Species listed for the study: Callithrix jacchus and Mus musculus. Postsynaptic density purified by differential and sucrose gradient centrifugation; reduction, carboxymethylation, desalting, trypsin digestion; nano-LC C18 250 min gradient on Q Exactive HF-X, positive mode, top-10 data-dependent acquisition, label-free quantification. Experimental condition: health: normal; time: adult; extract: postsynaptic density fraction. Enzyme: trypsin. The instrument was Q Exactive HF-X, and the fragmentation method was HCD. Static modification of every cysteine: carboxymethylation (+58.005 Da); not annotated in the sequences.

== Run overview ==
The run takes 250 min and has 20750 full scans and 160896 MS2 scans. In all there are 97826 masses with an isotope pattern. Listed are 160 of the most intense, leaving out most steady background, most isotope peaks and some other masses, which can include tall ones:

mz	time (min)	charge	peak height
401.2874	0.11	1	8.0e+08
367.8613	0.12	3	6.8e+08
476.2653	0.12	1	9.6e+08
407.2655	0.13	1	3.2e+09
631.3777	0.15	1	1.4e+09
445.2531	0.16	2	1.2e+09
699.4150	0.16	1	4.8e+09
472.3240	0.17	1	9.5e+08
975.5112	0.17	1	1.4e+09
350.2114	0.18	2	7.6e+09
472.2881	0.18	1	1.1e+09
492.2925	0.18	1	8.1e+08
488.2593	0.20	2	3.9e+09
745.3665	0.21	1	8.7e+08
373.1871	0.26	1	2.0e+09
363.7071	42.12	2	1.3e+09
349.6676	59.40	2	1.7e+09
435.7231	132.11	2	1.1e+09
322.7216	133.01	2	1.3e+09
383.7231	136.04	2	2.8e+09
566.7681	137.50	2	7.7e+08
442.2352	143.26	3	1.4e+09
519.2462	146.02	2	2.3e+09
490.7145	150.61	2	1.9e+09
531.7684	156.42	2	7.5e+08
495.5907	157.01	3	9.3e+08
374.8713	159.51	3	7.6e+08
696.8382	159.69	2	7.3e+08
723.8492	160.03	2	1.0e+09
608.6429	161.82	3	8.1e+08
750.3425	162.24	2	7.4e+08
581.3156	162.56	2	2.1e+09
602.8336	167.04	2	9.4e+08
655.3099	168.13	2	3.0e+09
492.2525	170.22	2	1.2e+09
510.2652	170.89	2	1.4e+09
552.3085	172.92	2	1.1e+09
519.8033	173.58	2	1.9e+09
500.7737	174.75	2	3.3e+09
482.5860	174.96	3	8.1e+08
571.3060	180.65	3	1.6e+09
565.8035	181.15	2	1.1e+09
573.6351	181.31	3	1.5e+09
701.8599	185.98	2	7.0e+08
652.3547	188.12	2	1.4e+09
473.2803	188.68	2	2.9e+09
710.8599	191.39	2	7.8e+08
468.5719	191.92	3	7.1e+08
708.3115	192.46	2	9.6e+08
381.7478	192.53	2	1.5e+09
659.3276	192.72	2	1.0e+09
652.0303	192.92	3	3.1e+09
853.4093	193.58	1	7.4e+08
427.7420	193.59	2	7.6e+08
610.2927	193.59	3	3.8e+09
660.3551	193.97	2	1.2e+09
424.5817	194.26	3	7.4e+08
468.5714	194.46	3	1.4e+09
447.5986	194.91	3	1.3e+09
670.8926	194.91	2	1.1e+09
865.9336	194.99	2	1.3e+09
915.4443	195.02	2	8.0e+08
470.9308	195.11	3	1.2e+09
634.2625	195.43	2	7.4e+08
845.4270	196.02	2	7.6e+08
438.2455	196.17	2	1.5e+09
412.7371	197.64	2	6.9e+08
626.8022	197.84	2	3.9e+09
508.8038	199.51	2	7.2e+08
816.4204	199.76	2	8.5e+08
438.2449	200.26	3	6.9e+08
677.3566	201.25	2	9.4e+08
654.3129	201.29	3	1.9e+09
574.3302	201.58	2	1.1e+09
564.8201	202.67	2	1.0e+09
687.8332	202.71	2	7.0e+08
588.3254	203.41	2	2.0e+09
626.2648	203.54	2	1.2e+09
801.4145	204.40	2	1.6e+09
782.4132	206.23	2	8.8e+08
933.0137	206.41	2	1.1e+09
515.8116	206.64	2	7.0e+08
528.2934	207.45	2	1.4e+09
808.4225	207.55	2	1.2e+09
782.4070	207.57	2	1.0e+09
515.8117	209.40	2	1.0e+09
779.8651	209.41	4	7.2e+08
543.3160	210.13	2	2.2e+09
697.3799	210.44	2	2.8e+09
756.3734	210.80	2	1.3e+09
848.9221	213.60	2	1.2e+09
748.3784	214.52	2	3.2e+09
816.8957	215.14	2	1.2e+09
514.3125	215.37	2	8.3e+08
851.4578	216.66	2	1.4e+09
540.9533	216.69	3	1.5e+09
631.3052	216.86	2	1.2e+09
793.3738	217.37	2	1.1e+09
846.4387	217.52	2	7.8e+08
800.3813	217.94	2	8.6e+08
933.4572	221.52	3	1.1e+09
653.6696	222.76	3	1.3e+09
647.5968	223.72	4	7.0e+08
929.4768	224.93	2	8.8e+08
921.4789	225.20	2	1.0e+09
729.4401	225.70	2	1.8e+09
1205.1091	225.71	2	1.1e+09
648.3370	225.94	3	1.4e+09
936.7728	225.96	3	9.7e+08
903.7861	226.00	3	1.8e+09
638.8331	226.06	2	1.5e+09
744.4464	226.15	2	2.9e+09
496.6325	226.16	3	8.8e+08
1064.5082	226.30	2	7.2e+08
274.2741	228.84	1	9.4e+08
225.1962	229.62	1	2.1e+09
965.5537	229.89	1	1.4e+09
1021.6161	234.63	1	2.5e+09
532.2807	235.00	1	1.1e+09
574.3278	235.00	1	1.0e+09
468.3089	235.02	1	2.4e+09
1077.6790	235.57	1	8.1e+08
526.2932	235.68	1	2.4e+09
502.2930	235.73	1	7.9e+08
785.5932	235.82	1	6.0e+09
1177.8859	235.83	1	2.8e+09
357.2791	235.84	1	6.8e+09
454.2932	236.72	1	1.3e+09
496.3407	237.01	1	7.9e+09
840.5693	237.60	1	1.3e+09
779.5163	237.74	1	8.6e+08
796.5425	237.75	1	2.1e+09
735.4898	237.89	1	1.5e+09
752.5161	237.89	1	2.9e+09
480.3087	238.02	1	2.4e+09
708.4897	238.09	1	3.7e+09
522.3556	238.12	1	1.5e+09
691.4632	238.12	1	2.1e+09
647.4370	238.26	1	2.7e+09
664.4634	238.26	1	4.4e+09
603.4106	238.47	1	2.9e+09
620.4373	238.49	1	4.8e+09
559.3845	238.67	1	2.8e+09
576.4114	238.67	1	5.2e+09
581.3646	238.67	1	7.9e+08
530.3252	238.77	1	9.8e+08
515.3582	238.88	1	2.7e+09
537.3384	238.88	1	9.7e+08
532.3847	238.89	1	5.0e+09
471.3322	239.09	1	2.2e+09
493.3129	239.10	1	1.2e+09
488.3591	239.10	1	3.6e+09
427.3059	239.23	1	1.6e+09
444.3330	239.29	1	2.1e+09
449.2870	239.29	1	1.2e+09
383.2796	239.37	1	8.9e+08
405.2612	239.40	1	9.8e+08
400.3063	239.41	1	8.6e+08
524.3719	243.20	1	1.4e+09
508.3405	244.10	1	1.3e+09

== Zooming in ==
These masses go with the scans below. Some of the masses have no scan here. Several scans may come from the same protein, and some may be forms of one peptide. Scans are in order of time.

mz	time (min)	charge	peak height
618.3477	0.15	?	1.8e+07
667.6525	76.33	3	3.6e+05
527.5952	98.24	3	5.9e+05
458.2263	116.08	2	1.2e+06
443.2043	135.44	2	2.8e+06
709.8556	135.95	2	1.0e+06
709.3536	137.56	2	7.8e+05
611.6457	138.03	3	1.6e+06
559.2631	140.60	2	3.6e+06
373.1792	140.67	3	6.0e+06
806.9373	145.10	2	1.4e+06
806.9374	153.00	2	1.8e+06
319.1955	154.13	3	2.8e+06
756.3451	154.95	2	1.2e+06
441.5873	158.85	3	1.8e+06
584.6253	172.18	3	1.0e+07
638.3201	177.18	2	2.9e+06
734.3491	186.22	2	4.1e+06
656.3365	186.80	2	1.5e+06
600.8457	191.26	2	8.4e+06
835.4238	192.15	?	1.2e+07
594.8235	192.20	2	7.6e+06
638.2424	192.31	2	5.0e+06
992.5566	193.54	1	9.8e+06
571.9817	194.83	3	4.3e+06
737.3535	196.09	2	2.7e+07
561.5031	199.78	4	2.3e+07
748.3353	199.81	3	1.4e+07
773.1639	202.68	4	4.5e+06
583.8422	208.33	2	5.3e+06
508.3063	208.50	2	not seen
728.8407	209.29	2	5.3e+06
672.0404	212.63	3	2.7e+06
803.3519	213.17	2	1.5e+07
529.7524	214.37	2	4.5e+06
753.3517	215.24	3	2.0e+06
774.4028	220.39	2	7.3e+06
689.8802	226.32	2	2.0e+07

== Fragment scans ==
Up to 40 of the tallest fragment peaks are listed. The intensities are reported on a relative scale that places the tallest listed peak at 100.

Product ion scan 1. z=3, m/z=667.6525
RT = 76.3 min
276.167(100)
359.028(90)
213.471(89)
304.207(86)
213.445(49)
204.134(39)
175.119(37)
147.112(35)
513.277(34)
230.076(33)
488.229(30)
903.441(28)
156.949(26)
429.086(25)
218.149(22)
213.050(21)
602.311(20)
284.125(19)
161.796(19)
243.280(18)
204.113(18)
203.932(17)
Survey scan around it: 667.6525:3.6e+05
Suggested sequence: unassigned

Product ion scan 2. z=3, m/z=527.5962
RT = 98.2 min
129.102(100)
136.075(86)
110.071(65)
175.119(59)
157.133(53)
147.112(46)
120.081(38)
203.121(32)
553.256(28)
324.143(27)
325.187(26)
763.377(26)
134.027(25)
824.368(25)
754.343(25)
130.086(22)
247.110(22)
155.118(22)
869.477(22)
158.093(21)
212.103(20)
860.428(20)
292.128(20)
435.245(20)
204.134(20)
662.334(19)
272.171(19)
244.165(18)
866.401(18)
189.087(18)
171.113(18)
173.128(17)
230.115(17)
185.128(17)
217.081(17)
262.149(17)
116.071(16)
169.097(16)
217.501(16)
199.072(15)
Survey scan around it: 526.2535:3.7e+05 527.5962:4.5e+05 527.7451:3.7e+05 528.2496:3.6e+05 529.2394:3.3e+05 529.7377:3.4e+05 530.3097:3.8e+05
Suggested sequence: WHQTPAPTDTEAVK (90%)
Fragment ions:
110.071 → immonium H
129.102 → y1-H2O
130.086 → y1-NH3
147.112 → y1
324.143 → b2
553.256 → b4
662.334 → y6
763.377 → y7
860.428 → y8

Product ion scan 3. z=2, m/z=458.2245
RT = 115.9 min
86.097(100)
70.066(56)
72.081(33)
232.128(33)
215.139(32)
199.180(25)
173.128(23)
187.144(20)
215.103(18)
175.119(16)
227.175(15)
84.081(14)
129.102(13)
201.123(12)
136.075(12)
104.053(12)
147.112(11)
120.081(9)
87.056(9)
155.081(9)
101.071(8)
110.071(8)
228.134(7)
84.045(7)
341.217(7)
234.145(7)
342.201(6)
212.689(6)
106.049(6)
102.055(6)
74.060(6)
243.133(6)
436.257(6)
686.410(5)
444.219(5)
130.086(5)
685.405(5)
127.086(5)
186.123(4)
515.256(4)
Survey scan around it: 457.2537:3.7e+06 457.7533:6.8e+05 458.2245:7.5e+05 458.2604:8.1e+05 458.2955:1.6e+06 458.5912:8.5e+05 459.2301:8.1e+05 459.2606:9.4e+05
Suggested sequence: LEEFYSK (95%)
Fragment ions:
84.045 → immonium E-H2O
84.081 → immonium K-NH3
86.097 → immonium L/I
102.055 → immonium E
120.081 → immonium F
129.102 → y1-H2O
130.086 → y1-NH3
136.075 → immonium Y
147.112 → y1
215.139 → a2
234.145 → y2
243.133 → b2

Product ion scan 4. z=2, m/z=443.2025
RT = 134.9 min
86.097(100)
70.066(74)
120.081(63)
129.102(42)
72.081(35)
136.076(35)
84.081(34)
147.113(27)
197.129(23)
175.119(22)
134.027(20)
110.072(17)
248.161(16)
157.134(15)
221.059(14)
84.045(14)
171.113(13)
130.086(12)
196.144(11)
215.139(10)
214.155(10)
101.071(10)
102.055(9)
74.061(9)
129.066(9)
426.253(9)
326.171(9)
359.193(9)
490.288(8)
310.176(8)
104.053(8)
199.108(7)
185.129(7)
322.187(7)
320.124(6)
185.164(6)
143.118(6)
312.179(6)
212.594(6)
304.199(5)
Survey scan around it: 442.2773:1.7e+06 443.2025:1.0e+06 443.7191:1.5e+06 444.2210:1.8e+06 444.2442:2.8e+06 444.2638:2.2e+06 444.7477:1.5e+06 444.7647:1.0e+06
Suggested sequence: CSFLETK (90%)
Fragment ions:
74.061 → immonium T
84.045 → immonium E-H2O
84.081 → immonium K-NH3
86.097 → immonium L/I
102.055 → immonium E
120.081 → immonium F
129.102 → y1-H2O
130.086 → y1-NH3
134.027 → a1
147.113 → y1
221.059 → a2
248.161 → y2
310.176 → y5-H2O++
359.193 → y3-H2O
490.288 → y4

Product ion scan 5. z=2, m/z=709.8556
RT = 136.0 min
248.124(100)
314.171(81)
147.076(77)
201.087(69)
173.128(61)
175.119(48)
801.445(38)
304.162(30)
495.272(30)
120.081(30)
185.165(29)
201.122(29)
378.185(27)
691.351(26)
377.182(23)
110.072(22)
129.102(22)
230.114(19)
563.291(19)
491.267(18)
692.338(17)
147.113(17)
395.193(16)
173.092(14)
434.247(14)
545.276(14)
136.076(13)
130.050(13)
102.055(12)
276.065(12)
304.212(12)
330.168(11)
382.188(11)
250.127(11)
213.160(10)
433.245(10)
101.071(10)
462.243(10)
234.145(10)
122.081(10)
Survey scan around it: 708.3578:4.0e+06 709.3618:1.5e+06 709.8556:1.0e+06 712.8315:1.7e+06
Suggested sequence: LVNCEPIGTQASK with an M+1 precursor (80%); or something unlisted (20%)
Fragment ions:
101.071 → immonium Q
102.055 → immonium E
129.102 → y1-H2O
147.113 → y1
185.165 → a2
213.160 → b2
234.145 → y2
433.245 → y4
801.445 → y8

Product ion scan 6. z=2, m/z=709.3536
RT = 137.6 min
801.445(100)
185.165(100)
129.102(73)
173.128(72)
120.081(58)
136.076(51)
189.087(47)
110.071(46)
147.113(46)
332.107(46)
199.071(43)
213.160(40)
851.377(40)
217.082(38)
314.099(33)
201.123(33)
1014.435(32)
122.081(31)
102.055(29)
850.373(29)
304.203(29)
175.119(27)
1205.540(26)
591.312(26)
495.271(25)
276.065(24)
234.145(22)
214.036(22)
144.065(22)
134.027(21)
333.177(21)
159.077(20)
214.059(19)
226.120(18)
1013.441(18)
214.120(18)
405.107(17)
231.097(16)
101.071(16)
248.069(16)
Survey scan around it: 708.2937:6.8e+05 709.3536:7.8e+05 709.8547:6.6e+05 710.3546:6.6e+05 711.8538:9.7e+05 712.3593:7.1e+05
Suggested sequence: LVNCEPIGTQASK (90%)
Fragment ions:
101.071 → immonium Q
102.055 → immonium E
129.102 → y1-H2O
147.113 → y1
185.165 → a2
213.160 → b2
234.145 → y2
405.107 → internal-NCE
591.312 → y6
801.445 → y8
1205.540 → y11

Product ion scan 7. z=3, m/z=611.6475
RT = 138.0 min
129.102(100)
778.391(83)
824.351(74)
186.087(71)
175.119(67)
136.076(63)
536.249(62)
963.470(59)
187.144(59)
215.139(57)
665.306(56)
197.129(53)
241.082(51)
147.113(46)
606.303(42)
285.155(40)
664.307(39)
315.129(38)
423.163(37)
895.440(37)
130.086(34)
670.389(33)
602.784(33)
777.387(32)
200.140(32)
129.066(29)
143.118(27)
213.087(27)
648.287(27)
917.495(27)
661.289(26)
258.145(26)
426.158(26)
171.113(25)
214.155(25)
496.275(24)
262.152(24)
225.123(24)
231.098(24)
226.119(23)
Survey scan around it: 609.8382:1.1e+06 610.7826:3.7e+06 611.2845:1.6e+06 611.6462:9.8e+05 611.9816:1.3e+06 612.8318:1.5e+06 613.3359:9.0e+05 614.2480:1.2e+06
Suggested sequence: QLQESQTTGDLKVEEK (60%); or something unlisted (40%)
Fragment ions:
129.102 → y1-H2O
130.086 → y1-NH3
147.113 → y1
214.155 → a2
225.123 → b2-NH3
258.145 → y2-H2O
917.495 → y8
Probably mixed in: EEGQLQLCSR (2+), giving y1 175.119, y2 262.152, y3 423.163, y4 536.249, y5 664.307, y6 777.387

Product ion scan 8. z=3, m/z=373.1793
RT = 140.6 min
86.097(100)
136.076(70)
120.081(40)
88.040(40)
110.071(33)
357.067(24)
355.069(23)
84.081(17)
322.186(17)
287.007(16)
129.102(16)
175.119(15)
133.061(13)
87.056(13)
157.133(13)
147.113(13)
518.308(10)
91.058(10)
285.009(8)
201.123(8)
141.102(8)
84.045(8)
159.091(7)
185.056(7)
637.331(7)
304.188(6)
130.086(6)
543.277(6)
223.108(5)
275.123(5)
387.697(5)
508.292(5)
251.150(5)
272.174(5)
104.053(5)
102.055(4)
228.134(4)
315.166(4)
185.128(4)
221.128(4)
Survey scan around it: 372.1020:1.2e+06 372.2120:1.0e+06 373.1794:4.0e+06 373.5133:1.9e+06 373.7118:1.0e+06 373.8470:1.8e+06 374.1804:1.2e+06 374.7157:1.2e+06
Suggested sequence: DDLHESVFR (99%)
Fragment ions:
84.045 → immonium E-H2O
86.097 → immonium L/I
88.040 → a1
102.055 → immonium E
110.071 → immonium H
120.081 → immonium F
175.119 → y1
251.150 → internal-LH
322.186 → y2
387.697 → y6++
508.292 → y4
637.331 → y5

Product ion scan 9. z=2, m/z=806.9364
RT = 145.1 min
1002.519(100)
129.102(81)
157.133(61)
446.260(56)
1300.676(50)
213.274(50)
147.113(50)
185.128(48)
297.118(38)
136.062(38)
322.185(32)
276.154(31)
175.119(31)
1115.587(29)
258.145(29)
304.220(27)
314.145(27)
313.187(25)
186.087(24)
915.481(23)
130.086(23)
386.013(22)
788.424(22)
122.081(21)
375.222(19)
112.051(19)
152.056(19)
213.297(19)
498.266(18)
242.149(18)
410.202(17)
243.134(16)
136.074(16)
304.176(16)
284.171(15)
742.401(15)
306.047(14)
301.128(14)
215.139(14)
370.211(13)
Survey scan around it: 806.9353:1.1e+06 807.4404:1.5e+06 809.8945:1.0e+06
Suggested sequence: ALQGQISNQQVAVEK (99%)
Fragment ions:
129.102 → y1-H2O
130.086 → y1-NH3
147.113 → y1
157.133 → a2
185.128 → b2
186.087 → internal-QG
242.149 → internal-LQ
258.145 → y2-H2O
276.154 → y2
313.187 → b3
314.145 → internal-QGQ
370.211 → b4
375.222 → y3
446.260 → y4
498.266 → b5
915.481 → y8
1002.519 → y9
1300.676 → y12

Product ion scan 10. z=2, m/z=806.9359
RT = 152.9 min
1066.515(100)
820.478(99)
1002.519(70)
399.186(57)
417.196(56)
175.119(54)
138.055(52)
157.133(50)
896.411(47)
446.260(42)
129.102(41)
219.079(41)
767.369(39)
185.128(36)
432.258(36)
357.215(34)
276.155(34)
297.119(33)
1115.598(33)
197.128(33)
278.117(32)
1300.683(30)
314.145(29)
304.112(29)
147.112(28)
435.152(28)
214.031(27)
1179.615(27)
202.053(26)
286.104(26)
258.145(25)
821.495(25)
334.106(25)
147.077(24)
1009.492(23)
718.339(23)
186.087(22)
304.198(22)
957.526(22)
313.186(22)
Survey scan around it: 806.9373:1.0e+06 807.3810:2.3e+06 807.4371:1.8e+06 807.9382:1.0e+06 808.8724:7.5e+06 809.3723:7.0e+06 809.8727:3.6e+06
Same precursor as scan 9, but 8 min later. Recurring here: scan 9's b2, b3, y1, y2, y4, y9 and y12.
Suggested sequence: ALQGQISNQQVAVEK (99%)
Fragment ions:
129.102 → y1-H2O
147.112 → y1
157.133 → a2
185.128 → b2
258.145 → y2-H2O
276.155 → y2
313.186 → b3
314.145 → internal-QGQ
357.215 → y3-H2O
446.260 → y4
1002.519 → y9
1115.598 → y10
1300.683 → y12

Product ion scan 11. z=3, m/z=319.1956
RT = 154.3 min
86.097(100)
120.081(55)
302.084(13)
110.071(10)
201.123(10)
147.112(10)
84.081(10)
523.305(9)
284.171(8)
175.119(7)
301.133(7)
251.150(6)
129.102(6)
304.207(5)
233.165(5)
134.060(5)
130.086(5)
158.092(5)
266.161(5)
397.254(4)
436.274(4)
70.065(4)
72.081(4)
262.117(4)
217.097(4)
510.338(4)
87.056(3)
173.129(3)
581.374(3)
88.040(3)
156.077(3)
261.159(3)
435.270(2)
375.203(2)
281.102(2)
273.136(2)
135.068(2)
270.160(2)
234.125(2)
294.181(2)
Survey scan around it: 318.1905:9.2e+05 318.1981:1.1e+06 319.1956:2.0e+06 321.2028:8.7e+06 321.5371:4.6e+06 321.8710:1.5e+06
Suggested sequence: LFNAIIHK (99%)
Fragment ions:
84.081 → immonium K-NH3
86.097 → immonium L/I
87.056 → immonium N
110.071 → immonium H
120.081 → immonium F
129.102 → y1-H2O
130.086 → y1-NH3
147.112 → y1
233.165 → a2
234.125 → internal-FN-CO
251.150 → internal-IH
261.159 → b2
262.117 → internal-FN
266.161 → y2-H2O
284.171 → y2
375.203 → b3
397.254 → y3
435.270 → internal-AIIH
510.338 → y4
581.374 → y5

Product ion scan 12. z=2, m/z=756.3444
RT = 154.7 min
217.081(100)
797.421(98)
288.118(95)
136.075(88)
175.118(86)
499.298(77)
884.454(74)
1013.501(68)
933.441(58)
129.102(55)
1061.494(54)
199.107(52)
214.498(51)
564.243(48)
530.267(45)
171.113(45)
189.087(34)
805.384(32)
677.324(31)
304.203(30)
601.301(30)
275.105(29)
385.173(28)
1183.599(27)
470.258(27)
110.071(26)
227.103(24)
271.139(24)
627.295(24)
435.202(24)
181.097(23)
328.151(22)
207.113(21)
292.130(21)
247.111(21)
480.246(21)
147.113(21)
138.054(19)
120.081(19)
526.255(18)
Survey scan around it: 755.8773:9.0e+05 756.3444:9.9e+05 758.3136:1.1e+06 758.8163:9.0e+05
Suggested sequence: SEAYQQQIEMER (99%)
Fragment ions:
136.075 → immonium Y
175.118 → y1
189.087 → a2
217.081 → b2
288.118 → b3
435.202 → y3
564.243 → y4
677.324 → y5
805.384 → y6
933.441 → y7
1061.494 → y8

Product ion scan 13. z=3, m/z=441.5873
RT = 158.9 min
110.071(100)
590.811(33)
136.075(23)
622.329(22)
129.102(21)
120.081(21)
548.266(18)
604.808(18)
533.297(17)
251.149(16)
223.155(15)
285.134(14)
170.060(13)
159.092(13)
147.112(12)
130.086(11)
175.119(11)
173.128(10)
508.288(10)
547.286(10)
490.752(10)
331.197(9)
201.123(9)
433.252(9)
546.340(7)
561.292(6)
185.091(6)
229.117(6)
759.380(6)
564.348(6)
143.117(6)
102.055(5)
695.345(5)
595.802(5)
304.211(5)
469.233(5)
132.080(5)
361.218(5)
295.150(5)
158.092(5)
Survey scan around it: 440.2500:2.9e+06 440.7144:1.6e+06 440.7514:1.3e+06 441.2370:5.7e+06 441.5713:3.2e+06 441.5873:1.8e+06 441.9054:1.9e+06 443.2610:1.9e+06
Suggested sequence: HLVTLHNFVSR (90%)
Fragment ions:
110.071 → immonium H
120.081 → immonium F
158.092 → y1-NH3
173.128 → internal-VT-CO
175.119 → y1
201.123 → internal-VT
223.155 → a2
251.149 → b2
361.218 → y3
433.252 → b4-H2O
508.288 → y4
546.340 → b5-H2O
564.348 → b5
622.329 → y5
759.380 → y6

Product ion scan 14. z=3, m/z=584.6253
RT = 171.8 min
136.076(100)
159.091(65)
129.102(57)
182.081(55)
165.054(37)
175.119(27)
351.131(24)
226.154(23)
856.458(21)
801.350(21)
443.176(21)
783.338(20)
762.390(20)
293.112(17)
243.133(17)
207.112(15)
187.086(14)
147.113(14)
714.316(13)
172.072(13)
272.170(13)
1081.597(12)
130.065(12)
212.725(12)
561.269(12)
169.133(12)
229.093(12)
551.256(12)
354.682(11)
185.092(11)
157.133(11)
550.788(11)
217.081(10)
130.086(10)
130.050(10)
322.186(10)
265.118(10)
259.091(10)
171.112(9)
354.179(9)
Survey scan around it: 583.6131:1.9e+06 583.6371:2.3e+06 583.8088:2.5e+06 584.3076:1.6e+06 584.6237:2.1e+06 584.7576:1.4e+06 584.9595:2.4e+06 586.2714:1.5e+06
Suggested sequence: GGNPSEEPKPVVHYEI (90%)
Fragment ions:
136.076 → immonium Y
229.093 → b3
243.133 → y2-H2O
443.176 → internal-PSEE
561.269 → y4
762.390 → y13++
856.458 → y7
1081.597 → y9

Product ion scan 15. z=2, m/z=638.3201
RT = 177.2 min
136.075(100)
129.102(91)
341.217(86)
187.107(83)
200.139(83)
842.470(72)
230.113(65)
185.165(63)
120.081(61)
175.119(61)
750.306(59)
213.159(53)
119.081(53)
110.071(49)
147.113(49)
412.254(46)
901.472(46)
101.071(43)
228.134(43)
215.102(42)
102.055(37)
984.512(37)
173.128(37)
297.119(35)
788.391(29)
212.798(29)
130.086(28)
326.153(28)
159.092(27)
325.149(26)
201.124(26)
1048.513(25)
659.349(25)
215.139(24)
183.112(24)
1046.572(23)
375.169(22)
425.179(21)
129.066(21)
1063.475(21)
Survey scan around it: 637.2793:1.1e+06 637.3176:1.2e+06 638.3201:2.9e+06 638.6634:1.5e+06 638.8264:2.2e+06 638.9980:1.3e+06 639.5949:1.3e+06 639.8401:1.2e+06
Suggested sequence: NIM(ox)LEQDIAGR (99%)
Fragment ions:
101.071 → immonium Q
102.055 → immonium E
175.119 → y1
200.139 → a2
228.134 → b2
375.169 → b3
659.349 → y6
788.391 → y7
901.472 → y8
984.512 → y9-CH4SO
1048.513 → y9

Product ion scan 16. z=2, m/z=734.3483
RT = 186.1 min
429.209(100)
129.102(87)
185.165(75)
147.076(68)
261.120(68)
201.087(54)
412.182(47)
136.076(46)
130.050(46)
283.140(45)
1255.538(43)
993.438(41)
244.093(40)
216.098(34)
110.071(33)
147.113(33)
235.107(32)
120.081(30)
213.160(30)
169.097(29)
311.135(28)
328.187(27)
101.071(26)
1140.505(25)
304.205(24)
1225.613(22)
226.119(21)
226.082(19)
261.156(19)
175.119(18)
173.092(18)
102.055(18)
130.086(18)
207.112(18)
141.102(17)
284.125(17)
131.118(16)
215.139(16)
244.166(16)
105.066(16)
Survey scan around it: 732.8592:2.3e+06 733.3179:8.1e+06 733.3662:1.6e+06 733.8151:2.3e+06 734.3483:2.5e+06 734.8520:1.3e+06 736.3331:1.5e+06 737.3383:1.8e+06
Suggested sequence: IVDFGSSCQLGQR (90%)
Fragment ions:
101.071 → immonium Q
120.081 → immonium F
175.119 → y1
185.165 → a2
213.160 → b2
328.187 → b3
993.438 → y9
1140.505 → y10
1255.538 → y11

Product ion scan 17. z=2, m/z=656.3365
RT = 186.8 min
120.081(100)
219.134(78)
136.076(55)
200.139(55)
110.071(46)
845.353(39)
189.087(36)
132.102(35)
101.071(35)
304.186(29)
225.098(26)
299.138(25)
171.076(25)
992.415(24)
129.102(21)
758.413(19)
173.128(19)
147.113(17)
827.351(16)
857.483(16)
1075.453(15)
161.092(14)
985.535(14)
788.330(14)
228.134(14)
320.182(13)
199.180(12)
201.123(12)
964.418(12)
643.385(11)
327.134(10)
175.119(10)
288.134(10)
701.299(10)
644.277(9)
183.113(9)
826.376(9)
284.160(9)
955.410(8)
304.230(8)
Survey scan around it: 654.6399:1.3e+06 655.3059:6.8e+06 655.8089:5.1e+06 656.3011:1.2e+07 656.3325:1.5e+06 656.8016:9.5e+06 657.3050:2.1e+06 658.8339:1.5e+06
Suggested sequence: YYQVDQLVQR (99%)
Fragment ions:
101.071 → immonium Q
136.076 → immonium Y
175.119 → y1
299.138 → a2
327.134 → b2
643.385 → y5
758.413 → y6
857.483 → y7
985.535 → y8

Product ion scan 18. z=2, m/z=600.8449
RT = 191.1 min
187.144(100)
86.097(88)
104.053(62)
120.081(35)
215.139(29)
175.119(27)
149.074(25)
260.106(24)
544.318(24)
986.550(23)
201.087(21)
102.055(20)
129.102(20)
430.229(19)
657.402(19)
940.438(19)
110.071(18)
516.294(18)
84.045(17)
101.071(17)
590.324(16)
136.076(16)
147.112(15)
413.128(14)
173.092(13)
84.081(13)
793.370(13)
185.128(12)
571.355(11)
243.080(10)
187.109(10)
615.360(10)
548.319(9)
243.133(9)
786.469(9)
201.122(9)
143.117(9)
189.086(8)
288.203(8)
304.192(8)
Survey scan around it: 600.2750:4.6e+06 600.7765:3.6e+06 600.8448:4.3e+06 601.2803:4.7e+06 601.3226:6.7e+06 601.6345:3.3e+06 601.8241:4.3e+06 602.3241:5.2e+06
Suggested sequence: TIAEGENLLLK (90%)
Fragment ions:
84.045 → immonium E-H2O
84.081 → immonium K-NH3
86.097 → immonium L/I
102.055 → immonium E
129.102 → y1-H2O
147.112 → y1
187.144 → a2
215.139 → b2
786.469 → y7
986.550 → y9

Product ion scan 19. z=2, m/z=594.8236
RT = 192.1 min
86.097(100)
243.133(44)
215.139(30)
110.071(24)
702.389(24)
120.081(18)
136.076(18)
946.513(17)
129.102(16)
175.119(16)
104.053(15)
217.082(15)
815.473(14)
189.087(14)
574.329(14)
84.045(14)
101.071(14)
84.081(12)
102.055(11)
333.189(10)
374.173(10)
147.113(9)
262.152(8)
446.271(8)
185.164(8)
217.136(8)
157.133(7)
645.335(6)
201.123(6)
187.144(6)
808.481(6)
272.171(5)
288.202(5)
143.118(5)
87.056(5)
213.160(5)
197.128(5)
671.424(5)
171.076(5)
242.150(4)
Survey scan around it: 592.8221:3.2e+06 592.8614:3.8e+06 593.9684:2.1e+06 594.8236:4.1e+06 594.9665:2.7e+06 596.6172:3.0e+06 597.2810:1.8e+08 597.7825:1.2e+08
Suggested sequence: LEMLQQIASR (99%)
Fragment ions:
84.045 → immonium E-H2O
86.097 → immonium L/I
101.071 → immonium Q
102.055 → immonium E
104.053 → immonium M
175.119 → y1
215.139 → a2
242.150 → internal-LQ
243.133 → b2
262.152 → y2
333.189 → y3
374.173 → b3
446.271 → y4
574.329 → y5
702.389 → y6
815.473 → y7
946.513 → y8

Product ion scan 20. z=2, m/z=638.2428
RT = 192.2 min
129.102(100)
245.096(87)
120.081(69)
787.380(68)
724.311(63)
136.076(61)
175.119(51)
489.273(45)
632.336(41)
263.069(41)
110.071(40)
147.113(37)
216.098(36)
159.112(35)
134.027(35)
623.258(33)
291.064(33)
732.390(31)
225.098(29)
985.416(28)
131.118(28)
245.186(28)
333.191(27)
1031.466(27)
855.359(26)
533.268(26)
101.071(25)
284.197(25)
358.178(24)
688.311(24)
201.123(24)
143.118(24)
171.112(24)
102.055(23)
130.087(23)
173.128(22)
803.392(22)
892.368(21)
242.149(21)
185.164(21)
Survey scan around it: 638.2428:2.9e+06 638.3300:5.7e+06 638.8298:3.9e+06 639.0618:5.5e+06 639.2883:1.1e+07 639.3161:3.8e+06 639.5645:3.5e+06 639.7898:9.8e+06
Suggested sequence: CENFTTCWR (99%)
Fragment ions:
102.055 → immonium E
120.081 → immonium F
134.027 → a1
175.119 → y1
263.069 → a2
291.064 → b2
623.258 → y4
724.311 → y5
985.416 → y7

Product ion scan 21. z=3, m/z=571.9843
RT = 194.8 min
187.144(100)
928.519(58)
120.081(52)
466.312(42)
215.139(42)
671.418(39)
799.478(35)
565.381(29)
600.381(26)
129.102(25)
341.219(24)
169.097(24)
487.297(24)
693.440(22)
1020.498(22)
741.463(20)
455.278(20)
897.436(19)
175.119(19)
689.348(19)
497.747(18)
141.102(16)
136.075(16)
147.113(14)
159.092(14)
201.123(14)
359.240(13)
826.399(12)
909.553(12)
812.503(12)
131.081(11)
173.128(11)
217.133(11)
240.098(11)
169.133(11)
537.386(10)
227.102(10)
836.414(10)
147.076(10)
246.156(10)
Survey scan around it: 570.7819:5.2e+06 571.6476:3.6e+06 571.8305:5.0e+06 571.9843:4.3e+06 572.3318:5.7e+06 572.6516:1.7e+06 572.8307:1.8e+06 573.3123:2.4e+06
Suggested sequence: RVPIVQPSFGAEDLGK with an M+1 precursor (90%)
Fragment ions:
120.081 → b2-NH3++
129.102 → y1-H2O
147.113 → y1
341.219 → internal-IVQ
466.312 → b4
537.386 → a5
565.381 → b5
689.348 → y7
693.440 → b6
836.414 → y8
1020.498 → y10

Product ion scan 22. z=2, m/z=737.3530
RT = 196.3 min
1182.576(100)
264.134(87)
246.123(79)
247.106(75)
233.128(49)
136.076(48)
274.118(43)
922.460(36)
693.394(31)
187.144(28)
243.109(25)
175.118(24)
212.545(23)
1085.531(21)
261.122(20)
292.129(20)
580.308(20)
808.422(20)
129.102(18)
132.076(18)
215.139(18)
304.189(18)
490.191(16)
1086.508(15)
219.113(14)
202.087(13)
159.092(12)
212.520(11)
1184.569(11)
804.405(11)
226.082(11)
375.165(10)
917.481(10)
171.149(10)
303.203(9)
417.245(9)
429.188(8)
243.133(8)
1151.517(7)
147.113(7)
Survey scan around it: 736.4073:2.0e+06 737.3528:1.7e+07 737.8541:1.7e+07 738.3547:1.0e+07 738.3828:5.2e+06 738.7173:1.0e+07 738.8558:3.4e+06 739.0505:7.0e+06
Suggested sequence: QYPYNDLYLER (99%)
Fragment ions:
136.076 → immonium Y
175.118 → y1
215.139 → internal-LE-CO
233.128 → internal-YP-CO
243.133 → internal-LE
261.122 → internal-YP
264.134 → a2
274.118 → b2-H2O
292.129 → b2
375.165 → internal-PYN
417.245 → y3
490.191 → internal-PYND
580.308 → y4
693.394 → y5
808.422 → y6
922.460 → y7
1085.531 → y8
1182.576 → y9

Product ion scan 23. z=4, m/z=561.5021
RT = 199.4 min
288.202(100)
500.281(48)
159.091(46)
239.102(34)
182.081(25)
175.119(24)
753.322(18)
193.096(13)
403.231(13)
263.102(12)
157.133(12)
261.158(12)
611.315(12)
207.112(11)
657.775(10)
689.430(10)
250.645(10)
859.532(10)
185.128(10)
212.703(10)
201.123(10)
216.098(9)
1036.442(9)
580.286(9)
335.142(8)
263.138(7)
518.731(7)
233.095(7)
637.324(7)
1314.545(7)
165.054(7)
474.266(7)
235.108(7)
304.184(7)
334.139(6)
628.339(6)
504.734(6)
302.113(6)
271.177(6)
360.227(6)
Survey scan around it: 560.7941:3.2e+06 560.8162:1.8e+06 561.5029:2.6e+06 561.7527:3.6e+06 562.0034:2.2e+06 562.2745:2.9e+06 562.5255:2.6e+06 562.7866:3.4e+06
Suggested sequence: SQHERDPWYDWDQPDLR (99%)
Fragment ions:
159.091 → immonium W
175.119 → y1
216.098 → b2
250.645 → y4++
271.177 → y2-NH3
288.202 → y2
302.113 → internal-DW
335.142 → b3-H2O
403.231 → y3
500.281 → y4
518.731 → b8++
611.315 → y5-NH3
628.339 → y5
657.775 → b10++
753.322 → b6
1314.545 → b10

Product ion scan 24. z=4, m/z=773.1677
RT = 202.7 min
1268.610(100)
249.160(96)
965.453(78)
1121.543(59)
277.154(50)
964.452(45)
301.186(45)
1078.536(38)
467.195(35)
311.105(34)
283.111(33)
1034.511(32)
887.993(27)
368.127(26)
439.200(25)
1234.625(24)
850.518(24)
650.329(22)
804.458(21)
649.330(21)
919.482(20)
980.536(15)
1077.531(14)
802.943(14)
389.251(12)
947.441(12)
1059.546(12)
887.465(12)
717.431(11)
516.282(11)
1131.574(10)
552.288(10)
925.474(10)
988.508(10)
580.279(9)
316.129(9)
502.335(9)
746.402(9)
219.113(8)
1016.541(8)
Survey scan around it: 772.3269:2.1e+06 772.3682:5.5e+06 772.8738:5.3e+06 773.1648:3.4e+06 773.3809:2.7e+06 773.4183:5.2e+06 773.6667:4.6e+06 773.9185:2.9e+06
Suggested sequence: KPQYEQLTAAGQGILSRPGEDPSLHGIVK (90%)
Fragment ions:
649.330 → b12-H2O++
746.402 → y14++
802.943 → y15++
850.518 → y8
887.465 → b7
887.993 → y17++
980.536 → y19++
988.508 → b8
1059.546 → b9

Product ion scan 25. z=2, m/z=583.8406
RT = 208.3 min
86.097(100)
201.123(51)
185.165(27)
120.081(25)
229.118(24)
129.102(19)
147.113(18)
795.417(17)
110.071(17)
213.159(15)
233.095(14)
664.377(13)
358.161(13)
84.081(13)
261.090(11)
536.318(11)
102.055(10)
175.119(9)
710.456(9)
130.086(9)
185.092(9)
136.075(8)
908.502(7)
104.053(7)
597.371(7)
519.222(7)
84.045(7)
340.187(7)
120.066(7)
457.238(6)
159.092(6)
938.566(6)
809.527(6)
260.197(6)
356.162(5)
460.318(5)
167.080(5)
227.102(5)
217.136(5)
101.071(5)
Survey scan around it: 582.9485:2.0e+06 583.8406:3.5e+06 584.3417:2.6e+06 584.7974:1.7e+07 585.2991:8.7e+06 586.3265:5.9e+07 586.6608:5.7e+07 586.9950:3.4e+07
Suggested sequence: DLEVLHSLLK (99%)
Fragment ions:
84.045 → immonium E-H2O
84.081 → immonium K-NH3
86.097 → immonium L/I
102.055 → immonium E
110.071 → immonium H
129.102 → y1-H2O
130.086 → y1-NH3
147.113 → y1
185.165 → internal-VL-CO
201.123 → a2
213.159 → internal-VL
229.118 → b2
260.197 → y2
358.161 → b3
460.318 → y4
597.371 → y5
710.456 → y6
809.527 → y7
938.566 → y8
Probably mixed in: EMIMQFITR (2+), giving y1 175.119, b2 261.090, y4 536.318, y5 664.377, y6 795.417, y7 908.502

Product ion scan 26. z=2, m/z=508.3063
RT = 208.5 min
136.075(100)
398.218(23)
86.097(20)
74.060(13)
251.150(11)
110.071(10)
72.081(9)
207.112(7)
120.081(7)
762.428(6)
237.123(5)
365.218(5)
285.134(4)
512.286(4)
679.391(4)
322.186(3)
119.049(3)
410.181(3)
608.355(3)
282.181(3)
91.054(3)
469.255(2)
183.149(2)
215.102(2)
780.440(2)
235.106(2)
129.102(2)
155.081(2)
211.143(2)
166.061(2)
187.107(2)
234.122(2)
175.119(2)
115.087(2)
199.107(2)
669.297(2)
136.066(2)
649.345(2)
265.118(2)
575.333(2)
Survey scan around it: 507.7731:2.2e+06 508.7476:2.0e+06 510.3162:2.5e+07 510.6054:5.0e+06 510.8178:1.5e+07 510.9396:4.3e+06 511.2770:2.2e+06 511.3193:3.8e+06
Suggested sequence: VDVLESLIK (60%); or something unlisted (40%)
Fragment ions:
72.081 → immonium V
86.097 → immonium L/I
129.102 → y1-H2O
187.107 → a2
215.102 → b2

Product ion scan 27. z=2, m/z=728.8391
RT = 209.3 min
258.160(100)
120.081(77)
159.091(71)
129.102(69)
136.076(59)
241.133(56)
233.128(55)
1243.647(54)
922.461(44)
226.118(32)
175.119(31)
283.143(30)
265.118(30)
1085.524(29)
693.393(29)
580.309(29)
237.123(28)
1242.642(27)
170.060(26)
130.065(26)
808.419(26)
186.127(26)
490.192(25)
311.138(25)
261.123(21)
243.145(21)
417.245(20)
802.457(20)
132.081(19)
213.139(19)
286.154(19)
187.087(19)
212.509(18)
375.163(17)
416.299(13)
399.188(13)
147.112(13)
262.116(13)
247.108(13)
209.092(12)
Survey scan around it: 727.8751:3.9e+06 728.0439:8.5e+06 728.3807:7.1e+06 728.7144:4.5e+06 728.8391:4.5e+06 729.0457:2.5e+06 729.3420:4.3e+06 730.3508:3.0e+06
Relative to scan 22, the neutral mass is about 17.03 Da lighter. Recurring here: that scan's y1, y3, y4, y5, y6, y7 and y8.
Suggested sequence: (pyro)-QYPYNDLYLER (99%)
Fragment ions:
136.076 → immonium Y
175.119 → y1
247.108 → a2
286.154 → y2-H2O
375.163 → internal-PYN
417.245 → y3
490.192 → internal-PYND
580.309 → y4
693.393 → y5
808.419 → y6
922.461 → y7
1085.524 → y8

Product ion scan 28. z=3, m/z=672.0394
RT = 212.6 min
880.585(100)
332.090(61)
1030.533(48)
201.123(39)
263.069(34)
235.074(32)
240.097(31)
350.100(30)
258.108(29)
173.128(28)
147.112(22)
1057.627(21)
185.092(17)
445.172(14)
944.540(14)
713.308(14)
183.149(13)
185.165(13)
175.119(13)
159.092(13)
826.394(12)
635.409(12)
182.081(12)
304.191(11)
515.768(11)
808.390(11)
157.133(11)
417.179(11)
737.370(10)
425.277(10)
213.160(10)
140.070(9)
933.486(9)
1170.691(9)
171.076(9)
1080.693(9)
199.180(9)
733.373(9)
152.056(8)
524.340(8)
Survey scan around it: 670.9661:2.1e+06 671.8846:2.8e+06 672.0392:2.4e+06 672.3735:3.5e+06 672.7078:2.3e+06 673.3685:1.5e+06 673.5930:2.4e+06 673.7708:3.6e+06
Suggested sequence: QTTGDEVLIIQDKLEAIK (60%); or something unlisted (40%)
Fragment ions:
147.112 → y1
713.308 → b7-H2O
826.394 → b8-H2O
944.540 → y8
1057.627 → y9
1170.691 → y10

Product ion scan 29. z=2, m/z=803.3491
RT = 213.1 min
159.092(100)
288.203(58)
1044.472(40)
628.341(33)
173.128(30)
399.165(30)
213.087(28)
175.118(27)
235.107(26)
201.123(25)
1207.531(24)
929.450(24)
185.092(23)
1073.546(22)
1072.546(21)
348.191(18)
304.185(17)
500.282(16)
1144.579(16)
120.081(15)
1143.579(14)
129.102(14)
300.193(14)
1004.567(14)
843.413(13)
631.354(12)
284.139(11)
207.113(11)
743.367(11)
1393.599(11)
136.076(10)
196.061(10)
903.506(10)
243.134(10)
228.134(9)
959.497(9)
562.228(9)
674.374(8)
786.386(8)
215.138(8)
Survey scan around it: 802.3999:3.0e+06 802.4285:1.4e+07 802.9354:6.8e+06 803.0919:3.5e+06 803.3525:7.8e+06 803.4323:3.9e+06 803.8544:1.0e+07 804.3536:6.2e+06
Relative to scan 23, this peptide measures about 637.30 Da lighter. Recurring here: scan 23's y1, y2, y4 and y5.
Suggested sequence: DPWYDWDQPDLR (99%)
Fragment ions:
136.076 → immonium Y
159.092 → immonium W
175.118 → y1
185.092 → a2
213.087 → b2
284.139 → internal-PW
288.203 → y2
399.165 → b3
500.282 → y4
562.228 → b4
628.341 → y5
743.367 → y6
929.450 → y7
1044.472 → y8
1207.531 → y9

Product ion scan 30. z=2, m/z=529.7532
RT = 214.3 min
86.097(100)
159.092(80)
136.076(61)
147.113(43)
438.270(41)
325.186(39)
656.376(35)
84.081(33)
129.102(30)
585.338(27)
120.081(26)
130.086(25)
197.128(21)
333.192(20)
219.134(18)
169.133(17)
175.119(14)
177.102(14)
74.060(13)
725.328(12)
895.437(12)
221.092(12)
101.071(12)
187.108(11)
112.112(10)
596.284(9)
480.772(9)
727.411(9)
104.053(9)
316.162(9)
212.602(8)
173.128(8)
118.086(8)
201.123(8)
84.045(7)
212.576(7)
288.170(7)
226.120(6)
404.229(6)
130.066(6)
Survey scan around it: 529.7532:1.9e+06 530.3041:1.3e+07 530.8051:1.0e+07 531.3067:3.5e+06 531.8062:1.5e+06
Suggested sequence: YGLECLFR (99%)
Fragment ions:
84.045 → immonium E-H2O
86.097 → immonium L/I
120.081 → immonium F
136.076 → immonium Y
175.119 → y1
221.092 → b2
316.162 → b3-H2O
596.284 → y4
725.328 → y5
895.437 → y7

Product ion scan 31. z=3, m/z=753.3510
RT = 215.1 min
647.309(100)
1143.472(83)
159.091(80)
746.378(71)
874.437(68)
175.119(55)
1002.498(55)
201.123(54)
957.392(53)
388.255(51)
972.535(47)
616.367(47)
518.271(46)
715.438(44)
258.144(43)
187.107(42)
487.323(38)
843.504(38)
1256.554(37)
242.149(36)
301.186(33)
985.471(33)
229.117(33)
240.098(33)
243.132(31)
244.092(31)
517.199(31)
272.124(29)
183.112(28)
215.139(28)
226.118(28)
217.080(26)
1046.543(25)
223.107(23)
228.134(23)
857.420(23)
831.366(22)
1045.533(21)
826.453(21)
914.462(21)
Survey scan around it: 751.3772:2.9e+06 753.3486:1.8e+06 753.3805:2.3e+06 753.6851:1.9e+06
Suggested sequence: DTYHPLDDWIQQVETNQR (99%)
Fragment ions:
159.091 → immonium W
175.119 → y1
201.123 → internal-LD-CO
217.080 → b2
228.134 → internal-QV
229.117 → internal-LD
242.149 → internal-IQ
517.199 → b4
518.271 → y4
647.309 → y5
746.378 → y6
874.437 → y7
957.392 → b8
985.471 → y8-NH3
1002.498 → y8
1143.472 → b9
1256.554 → b10
Probably mixed in: EAALTSEEVGADLEQVEVLQK (3+), giving b3 272.124, y3 388.255, y4 487.323, y5 616.367, y6 715.438, b8 831.366, y8 972.535

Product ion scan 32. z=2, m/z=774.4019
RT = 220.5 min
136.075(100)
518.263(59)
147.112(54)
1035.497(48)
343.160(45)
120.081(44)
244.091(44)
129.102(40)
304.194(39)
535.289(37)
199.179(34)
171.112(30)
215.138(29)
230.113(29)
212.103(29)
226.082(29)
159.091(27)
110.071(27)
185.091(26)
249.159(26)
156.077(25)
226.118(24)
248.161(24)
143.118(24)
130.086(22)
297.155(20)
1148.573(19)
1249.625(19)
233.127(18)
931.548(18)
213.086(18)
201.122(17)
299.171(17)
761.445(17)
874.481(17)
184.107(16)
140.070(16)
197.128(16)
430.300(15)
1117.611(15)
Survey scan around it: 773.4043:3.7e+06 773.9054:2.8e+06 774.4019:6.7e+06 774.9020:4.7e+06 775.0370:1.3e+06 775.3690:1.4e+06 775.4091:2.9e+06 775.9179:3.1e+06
Suggested sequence: VAQTLCEDLSALVK (99%)
Fragment ions:
129.102 → y1-H2O
130.086 → y1-NH3
143.118 → a2
147.112 → y1
171.112 → b2
299.171 → b3
430.300 → y4
874.481 → y8
1035.497 → y9
1148.573 → y10
1249.625 → y11

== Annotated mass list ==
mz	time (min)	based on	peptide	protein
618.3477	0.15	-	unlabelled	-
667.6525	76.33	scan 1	unlabelled	-
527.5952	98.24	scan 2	WHQTPAPTDTEAVK	DST
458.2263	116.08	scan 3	LEEFYSK	DST
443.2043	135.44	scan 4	CSFLETK	DST
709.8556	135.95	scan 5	LVNCEPIGTQASK with an M+1 precursor (uncertain)	DST, if the peptide is right
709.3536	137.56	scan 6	LVNCEPIGTQASK	DST
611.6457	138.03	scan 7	QLQESQTTGDLKVEEK (uncertain)	DST, if the peptide is right
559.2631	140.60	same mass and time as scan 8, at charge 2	DDLHESVFR	DST
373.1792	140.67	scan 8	DDLHESVFR	DST
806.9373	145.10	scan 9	ALQGQISNQQVAVEK	DST
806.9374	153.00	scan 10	ALQGQISNQQVAVEK	DST
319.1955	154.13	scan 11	LFNAIIHK	DST
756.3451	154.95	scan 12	SEAYQQQIEMER	DST
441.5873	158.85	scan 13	HLVTLHNFVSR	DST
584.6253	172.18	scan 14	GGNPSEEPKPVVHYEI	NDUFB8
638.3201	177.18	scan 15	NIM(ox)LEQDIAGR	DST
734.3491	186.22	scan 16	IVDFGSSCQLGQR	Dyrk1a (or a close relative)
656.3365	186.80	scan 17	YYQVDQLVQR	DST
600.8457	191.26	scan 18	TIAEGENLLLK	DST
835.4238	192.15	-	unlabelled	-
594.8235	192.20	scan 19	LEMLQQIASR	DST
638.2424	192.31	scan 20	CENFTTCWR	DST
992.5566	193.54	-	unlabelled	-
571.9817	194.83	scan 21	RVPIVQPSFGAEDLGK with an M+1 precursor	DST
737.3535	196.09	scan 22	QYPYNDLYLER	NDUFB8
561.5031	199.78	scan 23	SQHERDPWYDWDQPDLR	NDUFB8
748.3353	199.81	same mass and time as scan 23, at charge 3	SQHERDPWYDWDQPDLR	NDUFB8
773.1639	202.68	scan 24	KPQYEQLTAAGQGILSRPGEDPSLHGIVK	DST
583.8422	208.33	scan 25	DLEVLHSLLK	DST
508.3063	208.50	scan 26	VDVLESLIK (uncertain)	DST, if the peptide is right
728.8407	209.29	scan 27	(pyro)-QYPYNDLYLER	NDUFB8
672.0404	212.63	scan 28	QTTGDEVLIIQDKLEAIK (uncertain)	DST, if the peptide is right
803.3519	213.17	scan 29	DPWYDWDQPDLR	NDUFB8
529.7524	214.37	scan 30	YGLECLFR	Larp1
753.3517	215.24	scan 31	DTYHPLDDWIQQVETNQR	DST
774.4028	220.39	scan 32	VAQTLCEDLSALVK	DST
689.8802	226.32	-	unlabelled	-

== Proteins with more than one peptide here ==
- Scans 2, 3, 4, 6, 8, 9, 10, 11, 12, 13, 15, 17, 18, 19, 20, 21, 24, 25, 31 and 32: 19 peptides of Dystonin (DST, A0A8I3W4W5). These scans cover residues 351-359, 363-370, 561-570, 634-643, 875-885, 1275-1283, 1475-1492, 4245-4259, 4354-4364, 4473-4482, 4548-4563, 4693-4706, 4833-4861, 4949-4962, 5060-5070, 5317-5323, 5437-5443, 5678-5690 and 6469-6480 of its 7737 residues. Scans 5, 7, 26 and 28 may belong here too.
- Scans 14, 22, 23, 27 and 29: 4 peptides of NADH dehydrogenase [ubiquinone] 1 beta subcomplex subunit 8, mitochondrial (NDUFB8, F7HY80). These scans cover residues 82-98 and 160-186 of its 186 residues.